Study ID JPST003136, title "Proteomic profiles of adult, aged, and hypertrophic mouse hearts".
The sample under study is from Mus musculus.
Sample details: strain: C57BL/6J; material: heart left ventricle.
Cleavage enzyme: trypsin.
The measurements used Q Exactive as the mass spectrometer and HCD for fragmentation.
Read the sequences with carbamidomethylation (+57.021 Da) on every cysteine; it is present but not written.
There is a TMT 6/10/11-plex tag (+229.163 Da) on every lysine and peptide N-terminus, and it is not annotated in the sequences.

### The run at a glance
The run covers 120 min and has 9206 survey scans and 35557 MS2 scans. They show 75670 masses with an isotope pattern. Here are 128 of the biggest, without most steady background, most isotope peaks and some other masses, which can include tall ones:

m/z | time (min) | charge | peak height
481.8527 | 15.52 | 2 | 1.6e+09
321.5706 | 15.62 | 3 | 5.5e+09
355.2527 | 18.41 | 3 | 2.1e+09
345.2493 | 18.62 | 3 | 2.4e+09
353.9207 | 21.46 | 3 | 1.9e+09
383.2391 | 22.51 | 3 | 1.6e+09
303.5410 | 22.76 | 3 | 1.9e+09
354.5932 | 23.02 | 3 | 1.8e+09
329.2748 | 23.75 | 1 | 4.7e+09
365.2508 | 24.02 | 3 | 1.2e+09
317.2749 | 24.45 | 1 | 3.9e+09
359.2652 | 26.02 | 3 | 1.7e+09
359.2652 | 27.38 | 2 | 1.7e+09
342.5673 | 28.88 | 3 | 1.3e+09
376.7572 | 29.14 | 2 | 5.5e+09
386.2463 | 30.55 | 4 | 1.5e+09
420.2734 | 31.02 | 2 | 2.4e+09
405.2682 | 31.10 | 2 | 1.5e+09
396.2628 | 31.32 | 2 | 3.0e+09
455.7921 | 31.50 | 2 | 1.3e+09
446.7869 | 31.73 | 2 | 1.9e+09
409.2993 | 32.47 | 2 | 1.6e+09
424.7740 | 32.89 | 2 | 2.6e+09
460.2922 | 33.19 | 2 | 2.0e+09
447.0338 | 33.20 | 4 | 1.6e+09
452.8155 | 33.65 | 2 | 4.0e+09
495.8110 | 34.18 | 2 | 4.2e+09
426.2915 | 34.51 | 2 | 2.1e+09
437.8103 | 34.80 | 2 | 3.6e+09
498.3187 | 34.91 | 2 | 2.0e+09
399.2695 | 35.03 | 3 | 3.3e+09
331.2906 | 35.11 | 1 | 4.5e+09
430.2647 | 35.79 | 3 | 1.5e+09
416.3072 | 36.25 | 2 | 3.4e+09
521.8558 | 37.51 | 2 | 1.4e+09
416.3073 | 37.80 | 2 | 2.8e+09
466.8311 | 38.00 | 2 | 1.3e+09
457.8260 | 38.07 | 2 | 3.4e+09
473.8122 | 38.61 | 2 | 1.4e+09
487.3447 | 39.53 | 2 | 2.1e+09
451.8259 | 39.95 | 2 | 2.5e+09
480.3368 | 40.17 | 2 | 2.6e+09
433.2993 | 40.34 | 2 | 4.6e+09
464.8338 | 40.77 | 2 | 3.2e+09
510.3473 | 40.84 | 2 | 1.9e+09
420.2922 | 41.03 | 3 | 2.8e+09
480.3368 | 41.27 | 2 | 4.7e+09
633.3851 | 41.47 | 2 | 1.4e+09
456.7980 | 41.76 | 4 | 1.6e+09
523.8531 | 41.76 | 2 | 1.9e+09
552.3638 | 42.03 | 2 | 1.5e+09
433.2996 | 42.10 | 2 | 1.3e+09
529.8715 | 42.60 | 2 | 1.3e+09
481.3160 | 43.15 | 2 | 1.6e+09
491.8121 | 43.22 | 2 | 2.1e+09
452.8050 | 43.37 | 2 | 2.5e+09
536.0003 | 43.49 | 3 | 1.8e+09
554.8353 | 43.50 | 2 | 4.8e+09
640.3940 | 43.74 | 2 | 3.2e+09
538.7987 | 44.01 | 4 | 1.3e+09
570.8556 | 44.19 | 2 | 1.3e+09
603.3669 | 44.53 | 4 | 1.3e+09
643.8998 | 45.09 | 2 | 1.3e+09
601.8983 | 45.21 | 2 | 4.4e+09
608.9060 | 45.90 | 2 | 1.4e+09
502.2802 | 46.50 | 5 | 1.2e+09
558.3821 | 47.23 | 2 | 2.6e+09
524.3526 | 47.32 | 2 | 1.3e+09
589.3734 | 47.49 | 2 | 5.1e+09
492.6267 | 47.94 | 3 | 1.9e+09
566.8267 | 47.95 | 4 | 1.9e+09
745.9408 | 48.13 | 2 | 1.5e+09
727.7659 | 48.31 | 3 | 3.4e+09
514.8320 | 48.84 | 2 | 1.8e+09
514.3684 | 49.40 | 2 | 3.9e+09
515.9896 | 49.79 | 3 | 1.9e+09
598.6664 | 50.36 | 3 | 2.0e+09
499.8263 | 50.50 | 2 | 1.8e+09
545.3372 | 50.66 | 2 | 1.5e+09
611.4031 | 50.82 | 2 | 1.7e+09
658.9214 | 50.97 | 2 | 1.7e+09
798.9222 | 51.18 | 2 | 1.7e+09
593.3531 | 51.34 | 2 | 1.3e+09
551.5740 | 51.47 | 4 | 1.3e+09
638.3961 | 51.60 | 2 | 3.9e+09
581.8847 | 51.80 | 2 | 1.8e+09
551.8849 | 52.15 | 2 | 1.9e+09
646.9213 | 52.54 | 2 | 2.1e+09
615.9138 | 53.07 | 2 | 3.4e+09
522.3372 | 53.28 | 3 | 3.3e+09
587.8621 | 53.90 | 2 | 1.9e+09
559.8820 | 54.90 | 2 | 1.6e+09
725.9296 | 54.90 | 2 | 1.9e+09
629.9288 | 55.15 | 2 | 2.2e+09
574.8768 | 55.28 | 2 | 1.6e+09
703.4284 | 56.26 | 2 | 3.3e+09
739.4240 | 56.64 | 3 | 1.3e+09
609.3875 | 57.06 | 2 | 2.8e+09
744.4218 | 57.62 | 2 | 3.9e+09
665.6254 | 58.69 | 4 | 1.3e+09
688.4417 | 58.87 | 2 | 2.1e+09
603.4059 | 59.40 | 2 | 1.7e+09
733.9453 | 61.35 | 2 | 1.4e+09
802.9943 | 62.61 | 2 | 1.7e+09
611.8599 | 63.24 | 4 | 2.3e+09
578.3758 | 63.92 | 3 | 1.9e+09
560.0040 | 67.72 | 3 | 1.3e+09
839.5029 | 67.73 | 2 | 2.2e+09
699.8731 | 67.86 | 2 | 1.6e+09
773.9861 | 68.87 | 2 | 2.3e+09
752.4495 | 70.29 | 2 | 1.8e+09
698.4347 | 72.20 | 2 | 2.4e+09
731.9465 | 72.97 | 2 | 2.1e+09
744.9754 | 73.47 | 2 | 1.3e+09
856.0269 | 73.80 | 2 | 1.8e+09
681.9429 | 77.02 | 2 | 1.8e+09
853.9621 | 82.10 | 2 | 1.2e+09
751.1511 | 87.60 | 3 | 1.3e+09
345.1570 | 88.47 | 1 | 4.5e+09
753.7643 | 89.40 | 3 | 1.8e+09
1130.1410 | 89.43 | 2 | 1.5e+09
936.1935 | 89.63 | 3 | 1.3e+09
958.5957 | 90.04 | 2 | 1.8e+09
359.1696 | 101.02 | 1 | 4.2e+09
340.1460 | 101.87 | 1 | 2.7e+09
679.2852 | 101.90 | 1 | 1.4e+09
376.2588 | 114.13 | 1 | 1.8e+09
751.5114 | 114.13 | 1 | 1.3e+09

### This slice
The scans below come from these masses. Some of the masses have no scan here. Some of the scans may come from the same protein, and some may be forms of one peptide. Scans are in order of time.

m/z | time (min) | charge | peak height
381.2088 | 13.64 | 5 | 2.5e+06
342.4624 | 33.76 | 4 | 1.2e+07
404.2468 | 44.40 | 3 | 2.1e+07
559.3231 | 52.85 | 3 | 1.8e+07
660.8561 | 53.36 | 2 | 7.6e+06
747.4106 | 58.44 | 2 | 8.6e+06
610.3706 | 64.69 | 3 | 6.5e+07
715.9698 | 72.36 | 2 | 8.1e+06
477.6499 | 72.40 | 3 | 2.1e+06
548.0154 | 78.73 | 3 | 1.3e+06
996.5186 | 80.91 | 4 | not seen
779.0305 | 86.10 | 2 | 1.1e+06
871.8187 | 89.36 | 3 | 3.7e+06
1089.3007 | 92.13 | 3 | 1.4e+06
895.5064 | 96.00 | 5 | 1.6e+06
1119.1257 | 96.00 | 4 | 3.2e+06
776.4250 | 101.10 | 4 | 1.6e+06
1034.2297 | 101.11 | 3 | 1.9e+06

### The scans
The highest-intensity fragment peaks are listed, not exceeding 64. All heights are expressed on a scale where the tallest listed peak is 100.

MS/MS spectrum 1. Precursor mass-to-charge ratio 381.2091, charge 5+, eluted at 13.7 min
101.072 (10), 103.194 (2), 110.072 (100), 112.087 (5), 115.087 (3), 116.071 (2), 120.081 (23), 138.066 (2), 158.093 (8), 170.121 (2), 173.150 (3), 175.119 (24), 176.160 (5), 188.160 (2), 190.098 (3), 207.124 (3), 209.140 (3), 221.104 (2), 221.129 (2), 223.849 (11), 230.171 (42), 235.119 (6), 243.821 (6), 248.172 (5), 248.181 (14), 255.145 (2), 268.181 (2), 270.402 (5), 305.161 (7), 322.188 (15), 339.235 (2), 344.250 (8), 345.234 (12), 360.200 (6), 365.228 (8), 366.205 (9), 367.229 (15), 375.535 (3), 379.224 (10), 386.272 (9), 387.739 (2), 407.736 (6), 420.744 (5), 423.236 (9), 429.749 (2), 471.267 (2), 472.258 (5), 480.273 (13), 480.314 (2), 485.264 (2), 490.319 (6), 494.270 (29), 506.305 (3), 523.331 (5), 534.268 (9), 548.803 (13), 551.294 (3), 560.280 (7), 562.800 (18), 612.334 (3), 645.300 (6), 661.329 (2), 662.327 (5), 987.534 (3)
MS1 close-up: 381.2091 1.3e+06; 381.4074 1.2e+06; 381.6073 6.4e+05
Best candidate: RHPHTEHVQQTFR [0.90]
Source protein: Heat shock protein beta-7 (Hspb7, P35385)
Assignments:
175.119 y1 +R
322.188 y2 +F
423.236 y3 +T
551.294 y4 +Q
386.272 b1 +R
523.331 b2 +H
379.224 b4++ +PH
429.749 b5++ +T
987.534 b6 +E
494.270 b6++
562.800 b7++ +H
375.535 b7+++
612.334 b8++ +V
158.093 y1-NH3
305.161 y2-NH3
534.268 y4-NH3
662.327 y5-NH3
506.305 b2-NH3
420.744 b5-H2O++
485.264 b6-H2O++
207.124 int HP-CO
235.119 int HP
101.072 immonium Q
110.072 immonium H
112.087 immonium R-NH3
120.081 immonium F
230.171 cleaved tag

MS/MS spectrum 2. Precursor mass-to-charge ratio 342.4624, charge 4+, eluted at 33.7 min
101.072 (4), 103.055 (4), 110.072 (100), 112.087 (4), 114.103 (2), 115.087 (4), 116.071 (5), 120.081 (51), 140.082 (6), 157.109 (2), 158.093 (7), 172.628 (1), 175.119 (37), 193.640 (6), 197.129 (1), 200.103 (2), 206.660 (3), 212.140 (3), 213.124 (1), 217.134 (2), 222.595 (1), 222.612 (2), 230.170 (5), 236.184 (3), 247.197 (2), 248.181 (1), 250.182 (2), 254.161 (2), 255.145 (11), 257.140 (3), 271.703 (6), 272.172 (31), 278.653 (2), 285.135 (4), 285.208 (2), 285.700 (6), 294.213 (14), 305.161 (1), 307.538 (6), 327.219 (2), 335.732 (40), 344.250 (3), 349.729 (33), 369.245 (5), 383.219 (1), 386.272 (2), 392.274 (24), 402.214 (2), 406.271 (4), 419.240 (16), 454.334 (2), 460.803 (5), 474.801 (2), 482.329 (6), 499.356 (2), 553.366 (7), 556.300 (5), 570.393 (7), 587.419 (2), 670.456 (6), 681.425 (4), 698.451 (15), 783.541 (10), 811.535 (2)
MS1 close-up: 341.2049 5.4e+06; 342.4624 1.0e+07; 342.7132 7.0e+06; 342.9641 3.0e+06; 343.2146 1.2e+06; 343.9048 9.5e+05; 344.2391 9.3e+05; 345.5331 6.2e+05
Best candidate: RLAQIHFPR [0.99]
Source protein: Alpha-1-antitrypsin 1-1 (Serpina1a, P07758) (or a close relative)
Assignments:
175.119 y1 +R
272.172 y2 +P
419.240 y3 +F
556.300 y4 +H
278.653 y4++
386.272 b1 +R
193.640 b1++
499.356 b2 +L
250.182 b2++
570.393 b3 +A
285.700 b3++
698.451 b4 +Q
349.729 b4++
811.535 b5 +I
406.271 b5++
474.801 b6++ +H
157.109 y1-H2O
158.093 y1-NH3
254.161 y2-H2O
255.145 y2-NH3
402.214 y3-NH3
482.329 b2-NH3
553.366 b3-NH3
681.425 b4-NH3
670.456 a4
783.541 a5
200.103 int AQ
257.140 int HF-CO
285.135 int HF
101.072 immonium Q
110.072 immonium H
112.087 immonium R-NH3
120.081 immonium F
230.170 cleaved tag

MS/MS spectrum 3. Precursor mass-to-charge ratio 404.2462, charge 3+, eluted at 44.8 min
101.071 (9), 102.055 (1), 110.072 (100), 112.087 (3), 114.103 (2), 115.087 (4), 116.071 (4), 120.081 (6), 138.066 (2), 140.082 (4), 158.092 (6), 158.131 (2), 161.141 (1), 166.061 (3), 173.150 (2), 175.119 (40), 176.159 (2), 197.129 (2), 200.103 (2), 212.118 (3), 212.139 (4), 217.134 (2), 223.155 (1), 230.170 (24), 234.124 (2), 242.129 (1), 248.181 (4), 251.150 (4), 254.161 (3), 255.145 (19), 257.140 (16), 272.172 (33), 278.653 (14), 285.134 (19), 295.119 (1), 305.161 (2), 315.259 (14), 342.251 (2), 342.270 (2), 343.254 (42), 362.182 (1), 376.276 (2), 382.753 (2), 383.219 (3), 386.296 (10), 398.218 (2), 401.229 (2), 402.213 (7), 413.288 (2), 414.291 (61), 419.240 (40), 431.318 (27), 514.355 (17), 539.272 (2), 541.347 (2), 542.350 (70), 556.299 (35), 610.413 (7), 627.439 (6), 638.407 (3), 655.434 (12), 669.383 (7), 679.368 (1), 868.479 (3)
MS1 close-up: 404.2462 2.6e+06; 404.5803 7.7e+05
Against scan 2, this peptide measures about 156.10 Da lighter. The peaks in common include that scan's y1, y2, y3, y4 and y4++. Moved by the same mass: scan 2's b2 to 343.254 (b1 here), b3 to 414.291 (b2 here), b4 to 542.350 (b3 here), b5 to 655.434 (b4 here).
Best candidate: LAQIHFPR [0.99]
Source protein: Alpha-1-antitrypsin 1-1 (Serpina1a, P07758) (or a close relative)
Assignments:
175.119 y1 +R
272.172 y2 +P
419.240 y3 +F
556.299 y4 +H
278.653 y4++
669.383 y5 +I
868.479 y7 +AQ
343.254 b1 +L
414.291 b2 +A
542.350 b3 +Q
655.434 b4 +I
158.092 y1-NH3
254.161 y2-H2O
255.145 y2-NH3
401.229 y3-H2O
402.213 y3-NH3
539.272 y4-NH3
638.407 b4-NH3
315.259 a1
386.296 a2
514.355 a3
627.439 a4
200.103 int AQ
223.155 int IH-CO
251.150 int IH
257.140 int HF-CO
285.134 int HF
398.218 int IHF
101.071 immonium Q
110.072 immonium H
112.087 immonium R-NH3
120.081 immonium F
230.170 cleaved tag

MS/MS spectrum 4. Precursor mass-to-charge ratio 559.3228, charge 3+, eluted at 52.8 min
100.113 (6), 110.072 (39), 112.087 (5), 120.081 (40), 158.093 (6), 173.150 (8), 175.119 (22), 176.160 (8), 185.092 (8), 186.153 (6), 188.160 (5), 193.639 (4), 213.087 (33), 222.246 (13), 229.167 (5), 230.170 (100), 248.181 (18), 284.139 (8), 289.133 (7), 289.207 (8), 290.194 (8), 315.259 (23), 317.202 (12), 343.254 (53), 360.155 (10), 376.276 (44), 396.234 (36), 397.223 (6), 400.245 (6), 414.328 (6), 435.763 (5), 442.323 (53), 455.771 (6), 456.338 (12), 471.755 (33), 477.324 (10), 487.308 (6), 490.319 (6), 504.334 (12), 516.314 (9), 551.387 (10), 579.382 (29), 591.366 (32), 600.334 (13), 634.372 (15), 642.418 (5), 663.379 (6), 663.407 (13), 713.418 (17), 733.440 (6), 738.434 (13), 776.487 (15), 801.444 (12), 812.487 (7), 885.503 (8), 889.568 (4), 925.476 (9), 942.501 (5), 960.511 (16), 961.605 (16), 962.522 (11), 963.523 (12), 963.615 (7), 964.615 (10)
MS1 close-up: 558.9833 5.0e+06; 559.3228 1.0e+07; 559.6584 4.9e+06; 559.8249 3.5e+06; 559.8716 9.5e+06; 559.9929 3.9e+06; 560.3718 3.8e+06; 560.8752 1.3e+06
Best candidate: LVHPDFFSQK [0.99]
Source protein: Iron-sulfur cluster co-chaperone protein HscB (Hscb, Q8K3A0)
Assignments:
376.276 y1 +K
504.334 y2 +Q
591.366 y3 +S
738.434 y4 +F
885.503 y5 +F
343.254 b1 +L
442.323 b2 +V
579.382 b3 +H
290.194 b3++
396.234 b5++ +PD
487.308 y2-NH3
315.259 a1
414.328 a2
551.387 a3
185.092 int PD-CO
213.087 int PD
360.155 int PDF
110.072 immonium H
120.081 immonium F
230.170 cleaved tag

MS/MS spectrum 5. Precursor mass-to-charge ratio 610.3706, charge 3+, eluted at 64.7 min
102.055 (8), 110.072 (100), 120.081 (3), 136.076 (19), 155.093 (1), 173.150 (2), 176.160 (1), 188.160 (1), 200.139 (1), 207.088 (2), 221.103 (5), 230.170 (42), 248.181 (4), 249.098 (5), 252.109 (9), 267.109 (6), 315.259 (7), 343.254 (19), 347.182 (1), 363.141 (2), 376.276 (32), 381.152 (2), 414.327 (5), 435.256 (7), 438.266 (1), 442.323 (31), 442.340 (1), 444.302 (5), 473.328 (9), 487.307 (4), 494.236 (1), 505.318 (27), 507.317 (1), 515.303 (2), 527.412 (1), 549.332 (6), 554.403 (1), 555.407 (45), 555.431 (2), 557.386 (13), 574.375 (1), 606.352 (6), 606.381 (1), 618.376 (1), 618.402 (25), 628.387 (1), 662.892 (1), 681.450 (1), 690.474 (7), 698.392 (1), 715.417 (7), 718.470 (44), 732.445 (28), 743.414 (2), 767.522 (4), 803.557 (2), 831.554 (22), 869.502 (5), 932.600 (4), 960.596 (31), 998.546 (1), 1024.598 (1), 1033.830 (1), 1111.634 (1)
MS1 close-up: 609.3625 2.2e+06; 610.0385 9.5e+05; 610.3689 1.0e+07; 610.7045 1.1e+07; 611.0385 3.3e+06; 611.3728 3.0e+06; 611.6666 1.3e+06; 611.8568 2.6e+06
Best candidate: LVLYLEHNLEK [0.99]
Source protein: Prosaposin (Psap, Q61207)
Assignments:
376.276 y1 +K
505.318 y2 +E
618.402 y3 +L
732.445 y4 +N
869.502 y5 +H
435.256 y5++
998.546 y6 +E
1111.634 y7 +L
343.254 b1 +L
442.323 b2 +V
555.407 b3 +L
718.470 b4 +Y
831.554 b5 +L
960.596 b6 +E
549.332 b7++ +H
606.352 b8++ +N
662.892 b9++ +L
487.307 y2-H2O
715.417 y4-NH3
315.259 a1
414.327 a2
527.412 a3
690.474 a4
803.557 a5
932.600 a6
249.098 int EH-H2O
252.109 int HN
267.109 int EH
363.141 int EHN-H2O
381.152 int EHN
494.236 int LEHN
102.055 immonium E
110.072 immonium H
136.076 immonium Y
230.170 cleaved tag

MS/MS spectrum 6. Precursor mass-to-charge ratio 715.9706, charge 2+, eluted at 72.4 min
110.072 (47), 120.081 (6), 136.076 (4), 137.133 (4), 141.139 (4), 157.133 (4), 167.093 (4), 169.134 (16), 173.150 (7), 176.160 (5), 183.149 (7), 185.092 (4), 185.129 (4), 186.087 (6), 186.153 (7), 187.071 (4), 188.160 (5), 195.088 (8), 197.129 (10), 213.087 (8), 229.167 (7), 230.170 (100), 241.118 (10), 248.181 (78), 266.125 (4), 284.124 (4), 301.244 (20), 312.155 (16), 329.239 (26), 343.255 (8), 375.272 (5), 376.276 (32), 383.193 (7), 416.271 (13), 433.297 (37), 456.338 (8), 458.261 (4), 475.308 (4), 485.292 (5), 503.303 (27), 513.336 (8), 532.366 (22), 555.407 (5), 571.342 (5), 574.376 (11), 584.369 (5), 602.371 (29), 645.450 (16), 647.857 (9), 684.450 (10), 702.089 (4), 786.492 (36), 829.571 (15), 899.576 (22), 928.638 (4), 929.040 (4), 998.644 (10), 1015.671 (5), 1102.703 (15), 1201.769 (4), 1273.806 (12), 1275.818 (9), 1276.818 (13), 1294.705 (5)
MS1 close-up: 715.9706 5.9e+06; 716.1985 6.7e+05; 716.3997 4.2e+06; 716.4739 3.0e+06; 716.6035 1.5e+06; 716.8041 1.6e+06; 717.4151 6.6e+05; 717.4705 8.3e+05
Best candidate: VSSVLALVGK [0.99]
Source protein: Cytoglobin (Cygb, Q9CX80)
Assignments:
376.276 y1 +K
433.297 y2 +G
532.366 y3 +V
645.450 y4 +L
829.571 y6 +LA
928.638 y7 +V
1015.671 y8 +S
1102.703 y9 +S
329.239 b1 +V
416.271 b2 +S
503.303 b3 +S
602.371 b4 +V
786.492 b6 +LA
899.576 b7 +L
998.644 b8 +V
485.292 b3-H2O
301.244 a1
475.308 a3
574.376 a4
157.133 int LA-CO
185.129 int LA
230.170 cleaved tag

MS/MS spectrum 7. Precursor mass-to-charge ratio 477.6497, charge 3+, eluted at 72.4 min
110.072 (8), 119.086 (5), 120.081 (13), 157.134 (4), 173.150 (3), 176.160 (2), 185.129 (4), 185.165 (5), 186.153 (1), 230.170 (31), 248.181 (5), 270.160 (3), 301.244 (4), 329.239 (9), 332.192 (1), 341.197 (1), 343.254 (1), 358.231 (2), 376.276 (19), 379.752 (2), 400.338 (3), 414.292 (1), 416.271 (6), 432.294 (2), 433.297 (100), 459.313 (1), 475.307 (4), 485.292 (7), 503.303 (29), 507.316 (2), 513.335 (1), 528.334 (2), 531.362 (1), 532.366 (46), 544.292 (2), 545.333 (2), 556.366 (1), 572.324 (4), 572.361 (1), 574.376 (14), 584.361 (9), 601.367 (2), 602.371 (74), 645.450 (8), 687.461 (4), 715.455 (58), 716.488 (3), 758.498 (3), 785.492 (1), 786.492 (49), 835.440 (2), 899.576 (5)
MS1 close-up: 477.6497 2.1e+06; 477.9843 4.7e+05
Same neutral mass as scan 6, at another charge and at about the same time. Recurring here: scan 6's b3, b4, b6, b7, y1, y2, y3 and y4.
Best candidate: VSSVLALVGK [0.99]
Source protein: Cytoglobin (Cygb, Q9CX80)
Assignments:
376.276 y1 +K
433.297 y2 +G
532.366 y3 +V
645.450 y4 +L
716.488 y5 +A
329.239 b1 +V
416.271 b2 +S
503.303 b3 +S
602.371 b4 +V
715.455 b5 +L
786.492 b6 +A
899.576 b7 +L
485.292 b3-H2O
584.361 b4-H2O
301.244 a1
475.307 a3
574.376 a4
687.461 a5
758.498 a6
157.134 int LA-CO
185.129 int LA
230.170 cleaved tag

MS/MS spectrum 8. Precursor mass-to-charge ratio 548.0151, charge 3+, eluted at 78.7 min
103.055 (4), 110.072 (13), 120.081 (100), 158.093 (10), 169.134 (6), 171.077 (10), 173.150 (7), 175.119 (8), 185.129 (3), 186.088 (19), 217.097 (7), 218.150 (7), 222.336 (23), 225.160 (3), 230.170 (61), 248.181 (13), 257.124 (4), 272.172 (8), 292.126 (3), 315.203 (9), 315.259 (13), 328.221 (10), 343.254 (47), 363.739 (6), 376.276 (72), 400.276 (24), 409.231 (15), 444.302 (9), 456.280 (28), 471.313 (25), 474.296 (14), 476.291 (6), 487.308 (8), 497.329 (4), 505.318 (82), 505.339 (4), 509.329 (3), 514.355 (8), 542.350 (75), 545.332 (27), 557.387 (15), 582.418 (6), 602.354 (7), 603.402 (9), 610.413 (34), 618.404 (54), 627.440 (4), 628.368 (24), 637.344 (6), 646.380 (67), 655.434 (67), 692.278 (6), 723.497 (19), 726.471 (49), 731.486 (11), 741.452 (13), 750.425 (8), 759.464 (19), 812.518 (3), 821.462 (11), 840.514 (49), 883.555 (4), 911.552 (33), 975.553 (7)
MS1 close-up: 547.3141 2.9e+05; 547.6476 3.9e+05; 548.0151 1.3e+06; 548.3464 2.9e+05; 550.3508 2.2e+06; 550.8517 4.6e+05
Best candidate: LQALANALLEK [0.99]
Source protein: Mitochondrial inner membrane m-AAA protease component paraplegin (Spg7, Q3ULF4)
Assignments:
376.276 y1 +K
505.318 y2 +E
618.404 y3 +L
731.486 y4 +L
343.254 b1 +L
471.313 b2 +Q
542.350 b3 +A
655.434 b4 +L
726.471 b5 +A
840.514 b6 +N
911.552 b7 +A
487.308 y2-H2O
315.259 a1
514.355 a3
627.440 a4
812.518 a6
883.555 a7
158.093 int AN-CO
185.129 int AL
186.088 int AN
257.124 int ANA
230.170 cleaved tag

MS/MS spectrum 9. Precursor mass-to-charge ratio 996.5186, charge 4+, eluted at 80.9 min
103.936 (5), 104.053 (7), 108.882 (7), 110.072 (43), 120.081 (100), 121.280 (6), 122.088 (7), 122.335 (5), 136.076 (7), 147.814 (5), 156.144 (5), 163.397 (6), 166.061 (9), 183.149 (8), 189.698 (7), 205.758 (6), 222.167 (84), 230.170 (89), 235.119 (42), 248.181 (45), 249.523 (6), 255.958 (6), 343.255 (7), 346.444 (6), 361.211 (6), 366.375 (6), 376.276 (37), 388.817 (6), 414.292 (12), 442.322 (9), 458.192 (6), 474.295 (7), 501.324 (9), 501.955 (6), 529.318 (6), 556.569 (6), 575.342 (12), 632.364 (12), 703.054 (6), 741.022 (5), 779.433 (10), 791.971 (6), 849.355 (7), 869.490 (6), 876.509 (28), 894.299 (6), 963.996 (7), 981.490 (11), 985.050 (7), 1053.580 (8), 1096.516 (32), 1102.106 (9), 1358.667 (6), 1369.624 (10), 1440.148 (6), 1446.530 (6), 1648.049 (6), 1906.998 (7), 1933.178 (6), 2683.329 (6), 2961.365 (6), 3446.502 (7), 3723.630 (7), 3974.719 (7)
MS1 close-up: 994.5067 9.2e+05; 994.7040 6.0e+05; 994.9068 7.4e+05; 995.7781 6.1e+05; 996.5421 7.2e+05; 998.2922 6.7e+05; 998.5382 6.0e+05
Best candidate: ALSMFSDDFGSFMLPHSEPLAFPARPGGQGNIK with an M+3 precursor [0.90]
Source protein: Heat shock protein beta-7 (Hspb7, P35385)
Assignments:
376.276 y1 +K
876.509 y15++
414.292 b2 +AL
501.324 b3 +S
632.364 b4 +M
779.433 b5 +F
981.490 b7 +SD
1096.516 b8 +D
1369.624 b11-H2O
104.053 immonium M
110.072 immonium H
120.081 immonium F
230.170 cleaved tag

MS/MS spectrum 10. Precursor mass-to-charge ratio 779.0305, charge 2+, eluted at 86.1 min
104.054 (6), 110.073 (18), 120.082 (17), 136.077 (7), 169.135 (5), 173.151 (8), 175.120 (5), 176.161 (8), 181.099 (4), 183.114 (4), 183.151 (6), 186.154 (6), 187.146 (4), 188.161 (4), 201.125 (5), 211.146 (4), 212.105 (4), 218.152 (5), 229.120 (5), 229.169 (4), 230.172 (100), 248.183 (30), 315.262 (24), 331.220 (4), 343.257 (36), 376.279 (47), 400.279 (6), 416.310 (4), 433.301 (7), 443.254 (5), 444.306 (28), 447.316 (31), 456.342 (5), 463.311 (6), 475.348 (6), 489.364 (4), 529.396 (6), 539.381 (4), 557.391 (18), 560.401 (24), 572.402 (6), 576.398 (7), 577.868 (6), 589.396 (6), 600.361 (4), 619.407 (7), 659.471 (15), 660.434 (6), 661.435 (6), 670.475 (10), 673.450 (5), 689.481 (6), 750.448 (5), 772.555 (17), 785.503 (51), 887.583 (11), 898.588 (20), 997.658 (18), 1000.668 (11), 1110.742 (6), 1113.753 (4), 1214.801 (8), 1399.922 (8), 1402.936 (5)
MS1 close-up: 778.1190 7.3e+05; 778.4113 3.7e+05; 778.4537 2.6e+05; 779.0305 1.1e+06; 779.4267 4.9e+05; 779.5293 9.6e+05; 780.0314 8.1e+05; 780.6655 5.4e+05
Best candidate: ITLLDIVIAK [0.90]
Source protein: Ataxin-10 (Atxn10, P28658)
Assignments:
376.279 y1 +K
447.316 y2 +A
560.401 y3 +I
659.471 y4 +V
772.555 y5 +I
887.583 y6 +D
1000.668 y7 +L
1113.753 y8 +L
1214.801 y9 +T
343.257 b1 +I
444.306 b2 +T
557.391 b3 +L
670.475 b4 +L
785.503 b5 +D
898.588 b6 +I
997.658 b7 +V
1110.742 b8 +I
539.381 b3-H2O
315.262 a1
416.310 a2
529.396 a3
201.125 int LD-CO
229.120 int LD
443.254 int TLLD
230.172 cleaved tag

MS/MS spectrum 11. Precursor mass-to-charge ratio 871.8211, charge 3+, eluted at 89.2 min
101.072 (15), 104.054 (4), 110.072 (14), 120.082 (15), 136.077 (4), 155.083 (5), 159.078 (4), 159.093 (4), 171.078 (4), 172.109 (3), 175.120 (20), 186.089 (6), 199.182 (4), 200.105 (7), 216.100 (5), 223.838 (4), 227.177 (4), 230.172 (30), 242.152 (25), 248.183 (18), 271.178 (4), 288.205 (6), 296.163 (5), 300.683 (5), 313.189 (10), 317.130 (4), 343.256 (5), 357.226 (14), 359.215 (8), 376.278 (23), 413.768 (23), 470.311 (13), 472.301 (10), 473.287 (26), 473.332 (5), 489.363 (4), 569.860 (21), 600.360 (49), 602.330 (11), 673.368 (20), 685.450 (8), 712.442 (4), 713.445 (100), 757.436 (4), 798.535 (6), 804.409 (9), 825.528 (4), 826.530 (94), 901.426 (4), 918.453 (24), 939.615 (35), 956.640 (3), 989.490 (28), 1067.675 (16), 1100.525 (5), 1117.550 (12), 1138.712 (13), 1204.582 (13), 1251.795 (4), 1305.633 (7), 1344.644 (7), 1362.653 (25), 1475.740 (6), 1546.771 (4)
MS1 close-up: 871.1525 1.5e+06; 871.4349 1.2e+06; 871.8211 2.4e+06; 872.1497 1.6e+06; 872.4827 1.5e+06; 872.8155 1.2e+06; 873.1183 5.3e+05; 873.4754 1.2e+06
Best candidate: ELQLILQALGTSQANMAEGQLR [0.90]
Source protein: Glutamyl-tRNA(Gln) amidotransferase subunit B, mitochondrial (Gatb, Q99JT1)
Assignments:
175.120 y1 +R
288.205 y2 +L
473.287 y4 +GQ
602.330 y5 +E
673.368 y6 +A
804.409 y7 +M
918.453 y8 +N
989.490 y9 +A
1117.550 y10 +Q
1204.582 y11 +S
1305.633 y12 +T
1362.653 y13 +G
1475.740 y14 +L
1546.771 y15 +A
359.215 b1 +E
472.301 b2 +L
600.360 b3 +Q
713.445 b4 +L
826.530 b5 +I
939.615 b6 +L
1067.675 b7 +Q
1138.712 b8 +A
1251.795 b9 +L
271.178 y2-NH3
901.426 y8-NH3
1100.525 y10-NH3
1344.644 y13-H2O
685.450 a4
798.535 a5
159.078 int GT
172.109 int QA-CO
186.089 int AN
199.182 int LI-CO
200.105 int QA
216.100 int SQ
227.177 int LI
242.152 int LQ
313.189 int LQA
317.130 int ANM
101.072 immonium Q
104.054 immonium M
230.172 cleaved tag

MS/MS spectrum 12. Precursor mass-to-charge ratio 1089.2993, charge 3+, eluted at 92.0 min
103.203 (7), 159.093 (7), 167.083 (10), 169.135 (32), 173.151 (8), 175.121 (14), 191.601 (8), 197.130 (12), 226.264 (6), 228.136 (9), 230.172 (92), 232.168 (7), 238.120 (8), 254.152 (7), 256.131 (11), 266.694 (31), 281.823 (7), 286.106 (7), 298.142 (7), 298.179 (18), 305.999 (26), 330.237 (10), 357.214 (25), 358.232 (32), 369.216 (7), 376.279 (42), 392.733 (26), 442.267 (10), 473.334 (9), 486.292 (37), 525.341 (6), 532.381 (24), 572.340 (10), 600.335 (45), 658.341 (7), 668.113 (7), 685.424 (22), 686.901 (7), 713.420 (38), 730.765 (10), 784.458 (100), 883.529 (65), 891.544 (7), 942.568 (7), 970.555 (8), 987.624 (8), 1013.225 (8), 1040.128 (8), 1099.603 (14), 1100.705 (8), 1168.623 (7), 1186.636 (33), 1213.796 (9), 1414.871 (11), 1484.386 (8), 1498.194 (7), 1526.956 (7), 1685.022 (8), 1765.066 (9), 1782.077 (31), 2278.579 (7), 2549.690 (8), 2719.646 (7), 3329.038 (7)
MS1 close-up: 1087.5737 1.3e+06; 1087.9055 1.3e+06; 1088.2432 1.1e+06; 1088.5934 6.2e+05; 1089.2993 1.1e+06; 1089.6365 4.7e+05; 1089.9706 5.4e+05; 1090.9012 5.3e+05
Best candidate: QQNLAVSESPVTPSALAELLNLLDRK with an M+1 precursor [0.99]
Source protein: Glutamyl-tRNA(Gln) amidotransferase subunit B, mitochondrial (Gatb, Q99JT1)
Assignments:
376.279 y1 +K
532.381 y2 +R
266.694 y2++
987.624 y6
1100.705 y7 +L
1213.796 y8 +L
1526.956 y11 +LAE
1685.022 y13 +SA
1782.077 y14 +P
891.544 y14++
1040.128 y17++ +PVT
358.232 b1 +Q
486.292 b2 +Q
600.335 b3 +N
713.420 b4 +L
784.458 b5 +A
883.529 b6 +V
970.555 b7 +S
1099.603 b8 +E
1186.636 b9 +S
1765.066 y14-NH3
1168.623 b9-H2O
330.237 a1
572.340 a3
685.424 a4
942.568 a7
169.135 int PV-CO
197.130 int PV
228.136 int NL
238.120 int PSA-H2O
256.131 int PSA
298.179 int PVT
369.216 int PSAL
230.172 cleaved tag

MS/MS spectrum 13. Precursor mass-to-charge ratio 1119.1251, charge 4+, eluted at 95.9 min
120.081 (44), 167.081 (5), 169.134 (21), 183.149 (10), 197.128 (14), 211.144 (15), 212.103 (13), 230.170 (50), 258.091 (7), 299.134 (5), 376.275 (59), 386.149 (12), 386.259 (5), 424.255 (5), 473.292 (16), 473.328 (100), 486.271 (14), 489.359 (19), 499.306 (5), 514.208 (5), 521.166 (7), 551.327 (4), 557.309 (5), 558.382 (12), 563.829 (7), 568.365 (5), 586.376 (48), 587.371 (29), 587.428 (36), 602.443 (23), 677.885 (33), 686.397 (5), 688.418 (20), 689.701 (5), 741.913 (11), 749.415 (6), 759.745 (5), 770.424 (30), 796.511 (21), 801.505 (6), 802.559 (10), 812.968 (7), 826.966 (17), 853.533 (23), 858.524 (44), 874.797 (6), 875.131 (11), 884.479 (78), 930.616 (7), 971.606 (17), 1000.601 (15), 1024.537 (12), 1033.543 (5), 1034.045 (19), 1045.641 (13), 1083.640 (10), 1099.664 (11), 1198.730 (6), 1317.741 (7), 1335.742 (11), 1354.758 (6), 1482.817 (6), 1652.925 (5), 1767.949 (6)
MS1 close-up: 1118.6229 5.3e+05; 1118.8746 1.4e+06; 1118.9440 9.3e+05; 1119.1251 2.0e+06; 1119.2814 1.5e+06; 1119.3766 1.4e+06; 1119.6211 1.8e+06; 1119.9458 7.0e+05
Best candidate: KPSPEELDQGIDPNSPLFQAILDNPVVQLGLTNPK with an M+2 precursor [0.85]; or KPSPEELDQGIDPNSPLFQAILDN(+0.98)PVVQLGLTNPK with an M+1 precursor [0.05]
The 1 Da shift has two readings: isotope or deamidation.
Source protein: Ubiquitin-associated domain-containing protein 1 (Ubac1, Q8VDI7)
Assignments, taking the likeliest candidate:
376.275 y1 +K
473.328 y2 +P
587.371 y3 +N
688.418 y4 +T
801.505 y5 +L
858.524 y6 +G
971.606 y7 +L
1099.664 y8 +Q
1198.730 y9 +V
587.428 b1 +K
386.259 b3++ +PS
499.306 b5++ +PE
563.829 b6++ +E
1354.758 b8 +LD
677.885 b8++
1482.817 b9 +Q
741.913 b9++
770.424 b10++ +G
1652.925 b11 +I
826.966 b11++
1767.949 b12 +D
884.479 b12++
1033.543 b15++ +PNS
1024.537 b15-H2O++
169.134 int PV-CO
183.149 int PL-CO
197.128 int PV
211.144 int PL
212.103 int PN
299.134 int PNS
424.255 int PVVQ
486.271 int PLFQ
557.309 int PLFQA
120.081 immonium F
230.170 cleaved tag
1034.045 b15++ 13C

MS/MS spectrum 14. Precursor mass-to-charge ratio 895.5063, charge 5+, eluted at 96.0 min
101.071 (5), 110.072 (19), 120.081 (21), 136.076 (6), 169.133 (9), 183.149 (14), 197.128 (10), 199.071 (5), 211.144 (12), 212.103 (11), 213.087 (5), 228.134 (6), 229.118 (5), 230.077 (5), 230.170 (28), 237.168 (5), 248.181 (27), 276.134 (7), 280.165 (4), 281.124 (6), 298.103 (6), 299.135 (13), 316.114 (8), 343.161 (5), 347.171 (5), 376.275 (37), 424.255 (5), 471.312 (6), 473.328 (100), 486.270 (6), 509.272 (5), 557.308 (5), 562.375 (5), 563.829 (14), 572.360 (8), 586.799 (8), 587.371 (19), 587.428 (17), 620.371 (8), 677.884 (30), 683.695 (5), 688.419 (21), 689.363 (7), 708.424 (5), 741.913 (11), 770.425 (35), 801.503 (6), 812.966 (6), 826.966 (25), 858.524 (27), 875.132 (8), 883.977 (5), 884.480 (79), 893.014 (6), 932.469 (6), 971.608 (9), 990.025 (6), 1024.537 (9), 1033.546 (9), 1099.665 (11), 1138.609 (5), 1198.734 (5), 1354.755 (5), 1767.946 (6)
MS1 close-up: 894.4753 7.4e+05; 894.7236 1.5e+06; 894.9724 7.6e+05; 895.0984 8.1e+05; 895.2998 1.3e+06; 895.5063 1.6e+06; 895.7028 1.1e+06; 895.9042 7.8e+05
Best candidate: KPSPEELDQGIDPNSPLFQAILDNPVVQLGLTNPK with an M+2 precursor [0.90]; or KPSPEELDQGIDPNSPLFQAILDN(+0.98)PVVQLGLTNPK with an M+1 precursor [0.05]
The 1 Da shift has two readings: isotope or deamidation.
Source protein: Ubiquitin-associated domain-containing protein 1 (Ubac1, Q8VDI7)
Assignments, taking the likeliest candidate:
376.275 y1 +K
473.328 y2 +P
237.168 y2++
587.371 y3 +N
688.419 y4 +T
801.503 y5 +L
858.524 y6 +G
971.608 y7 +L
1099.665 y8 +Q
1198.734 y9 +V
587.428 b1 +K
563.829 b6++
620.371 b7++ +L
1354.755 b8 +D
677.884 b8++
741.913 b9++ +Q
770.425 b10++ +G
826.966 b11++ +I
1767.946 b12 +D
884.480 b12++
990.025 b14++ +PN
1033.546 b15++ +S
1138.609 b17++ +PL
1024.537 b15-H2O++
169.133 int PV-CO
183.149 int PL-CO
197.128 int PV
211.144 int PL
212.103 int PN
213.087 int DP
228.134 int VQ
229.118 int LD
230.077 int DN
276.134 int FQ
281.124 int PNS-H2O
299.135 int PNS
343.161 int LDN
347.171 int FQA
424.255 int PVVQ
486.270 int PLFQ
509.272 int PNSPL
557.308 int PLFQA
101.071 immonium Q
120.081 immonium F
230.170 cleaved tag

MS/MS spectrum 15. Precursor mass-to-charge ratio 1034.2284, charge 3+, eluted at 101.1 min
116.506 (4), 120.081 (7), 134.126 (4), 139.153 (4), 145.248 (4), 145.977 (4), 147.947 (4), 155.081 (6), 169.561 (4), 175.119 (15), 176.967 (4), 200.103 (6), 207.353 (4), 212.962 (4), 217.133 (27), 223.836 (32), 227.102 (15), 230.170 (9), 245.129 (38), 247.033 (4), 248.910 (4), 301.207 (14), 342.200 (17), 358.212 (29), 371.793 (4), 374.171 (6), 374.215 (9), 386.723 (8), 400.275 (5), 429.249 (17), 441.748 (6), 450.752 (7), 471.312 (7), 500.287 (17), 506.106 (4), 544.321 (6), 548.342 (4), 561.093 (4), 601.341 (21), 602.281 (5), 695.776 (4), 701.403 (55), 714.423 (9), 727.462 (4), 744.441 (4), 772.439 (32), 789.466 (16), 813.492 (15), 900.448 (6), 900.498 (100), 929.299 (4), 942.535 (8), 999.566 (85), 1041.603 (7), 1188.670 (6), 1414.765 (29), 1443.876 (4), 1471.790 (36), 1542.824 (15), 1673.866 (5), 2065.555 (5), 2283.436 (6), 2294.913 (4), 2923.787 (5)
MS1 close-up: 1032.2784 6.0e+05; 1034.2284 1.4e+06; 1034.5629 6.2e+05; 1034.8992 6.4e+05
Best candidate: AVATEAQVPFLAMAGPEFVEVIGGLGAAR [0.99]
Source protein: Mitochondrial inner membrane m-AAA protease component paraplegin (Spg7, Q3ULF4)
Assignments:
175.119 y1 +R
374.215 y4 +GAA
544.321 y6 +GL
601.341 y7 +G
714.423 y8 +I
813.492 y9 +V
942.535 y10 +E
1041.603 y11 +V
1188.670 y12 +F
1414.765 y14 +PE
1471.790 y15 +G
1542.824 y16 +A
1673.866 y17 +M
301.207 b1 +A
400.275 b2 +V
471.312 b3 +A
701.403 b5 +TE
772.439 b6 +A
900.498 b7 +Q
999.566 b8 +V
744.441 a6
155.081 int GP
200.103 int AQ
217.133 int PF-CO
227.102 int PE
245.129 int PF
342.200 int EVI
358.212 int PFL
374.171 int PEF
429.249 int PFLA
602.281 int PEFVE
120.081 immonium F
230.170 cleaved tag

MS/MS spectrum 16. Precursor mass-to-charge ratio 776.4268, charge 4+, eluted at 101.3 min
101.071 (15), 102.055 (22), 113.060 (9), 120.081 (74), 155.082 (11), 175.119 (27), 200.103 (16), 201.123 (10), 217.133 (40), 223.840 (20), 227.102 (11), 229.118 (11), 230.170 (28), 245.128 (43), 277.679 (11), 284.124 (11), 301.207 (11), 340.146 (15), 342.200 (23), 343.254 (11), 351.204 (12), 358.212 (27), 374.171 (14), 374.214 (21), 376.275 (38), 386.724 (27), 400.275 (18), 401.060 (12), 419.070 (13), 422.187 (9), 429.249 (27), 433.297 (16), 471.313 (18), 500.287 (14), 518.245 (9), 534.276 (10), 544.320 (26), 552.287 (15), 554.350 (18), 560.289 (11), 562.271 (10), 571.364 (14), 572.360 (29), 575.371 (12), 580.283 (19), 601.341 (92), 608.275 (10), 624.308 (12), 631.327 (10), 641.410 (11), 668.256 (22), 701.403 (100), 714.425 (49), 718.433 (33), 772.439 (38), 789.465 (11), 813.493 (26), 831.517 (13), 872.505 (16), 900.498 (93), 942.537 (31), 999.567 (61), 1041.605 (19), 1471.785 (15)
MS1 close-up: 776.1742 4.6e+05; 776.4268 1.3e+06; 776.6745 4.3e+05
Best candidate: AVATEAQVPFLAMAGPEFVEVIGGLGAAR with an M+2 precursor [0.99]
Source protein: Mitochondrial inner membrane m-AAA protease component paraplegin (Spg7, Q3ULF4)
Assignments:
175.119 y1 +R
374.214 y4 +GAA
544.320 y6 +GL
601.341 y7 +G
714.425 y8 +I
813.493 y9 +V
942.537 y10 +E
1041.605 y11 +V
1471.785 y15
301.207 b1 +A
400.275 b2 +V
471.313 b3 +A
572.360 b4 +T
701.403 b5 +E
772.439 b6 +A
900.498 b7 +Q
999.567 b8 +V
554.350 b4-H2O
872.505 a7
155.082 int GP
200.103 int AQ
201.123 int VE-CO
217.133 int PF-CO
227.102 int PE
229.118 int VE
245.128 int PF
284.124 int GPE
342.200 int EVI
358.212 int PFL
374.171 int PEF
429.249 int PFLA
560.289 int PFLAM
631.327 int PFLAMA
101.071 immonium Q
102.055 immonium E
120.081 immonium F
230.170 cleaved tag

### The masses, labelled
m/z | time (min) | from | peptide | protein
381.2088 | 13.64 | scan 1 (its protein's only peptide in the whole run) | RHPHTEHVQQTFR | Hspb7 (rests on one peptide)
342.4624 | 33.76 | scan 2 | RLAQIHFPR | Serpina1a (or a close relative)
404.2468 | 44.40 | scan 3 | LAQIHFPR | Serpina1a (or a close relative)
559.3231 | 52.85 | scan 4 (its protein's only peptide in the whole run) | LVHPDFFSQK | Hscb (rests on one peptide)
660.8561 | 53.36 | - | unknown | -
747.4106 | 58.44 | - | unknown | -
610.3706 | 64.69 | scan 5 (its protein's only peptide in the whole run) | LVLYLEHNLEK | Psap (rests on one peptide)
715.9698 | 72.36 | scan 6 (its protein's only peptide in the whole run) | VSSVLALVGK | Cygb (rests on one peptide)
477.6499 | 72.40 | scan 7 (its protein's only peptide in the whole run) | VSSVLALVGK | Cygb (rests on one peptide)
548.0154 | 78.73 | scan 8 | LQALANALLEK | Spg7
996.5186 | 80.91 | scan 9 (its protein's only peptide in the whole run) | ALSMFSDDFGSFMLPHSEPLAFPARPGGQGNIK with an M+3 precursor | Hspb7 (rests on one peptide)
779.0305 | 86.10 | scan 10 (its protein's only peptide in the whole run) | ITLLDIVIAK | Atxn10 (rests on one peptide)
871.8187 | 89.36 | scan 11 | ELQLILQALGTSQANMAEGQLR | Gatb
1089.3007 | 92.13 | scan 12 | QQNLAVSESPVTPSALAELLNLLDRK with an M+1 precursor | Gatb
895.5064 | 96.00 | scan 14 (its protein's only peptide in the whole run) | KPSPEELDQGIDPNSPLFQAILDNPVVQLGLTNPK with an M+2 precursor | Ubac1 (rests on one peptide)
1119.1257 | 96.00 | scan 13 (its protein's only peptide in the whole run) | KPSPEELDQGIDPNSPLFQAILDNPVVQLGLTNPK with an M+2 precursor | Ubac1 (rests on one peptide)
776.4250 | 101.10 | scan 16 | AVATEAQVPFLAMAGPEFVEVIGGLGAAR with an M+2 precursor | Spg7
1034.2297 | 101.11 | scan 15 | AVATEAQVPFLAMAGPEFVEVIGGLGAAR | Spg7

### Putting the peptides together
- Scans 1 and 9: 2 peptides of Heat shock protein beta-7 (Hspb7, P35385). These scans cover residues 43-75 and 152-164 of its 169 residues.
- Scans 2 and 3: 2 peptides of Alpha-1-antitrypsin 1-1 (Serpina1a, P07758). These scans cover residues 300-308 of its 413 residues. Each could also come from a close relative.
- Scans 8, 15 and 16: 2 peptides of Mitochondrial inner membrane m-AAA protease component paraplegin (Spg7, Q3ULF4). These scans cover residues 361-389 and 725-735 of its 781 residues.
- Scans 11 and 12: 2 peptides of Glutamyl-tRNA(Gln) amidotransferase subunit B, mitochondrial (Gatb, Q99JT1). These scans cover residues 238-259 and 436-461 of its 557 residues.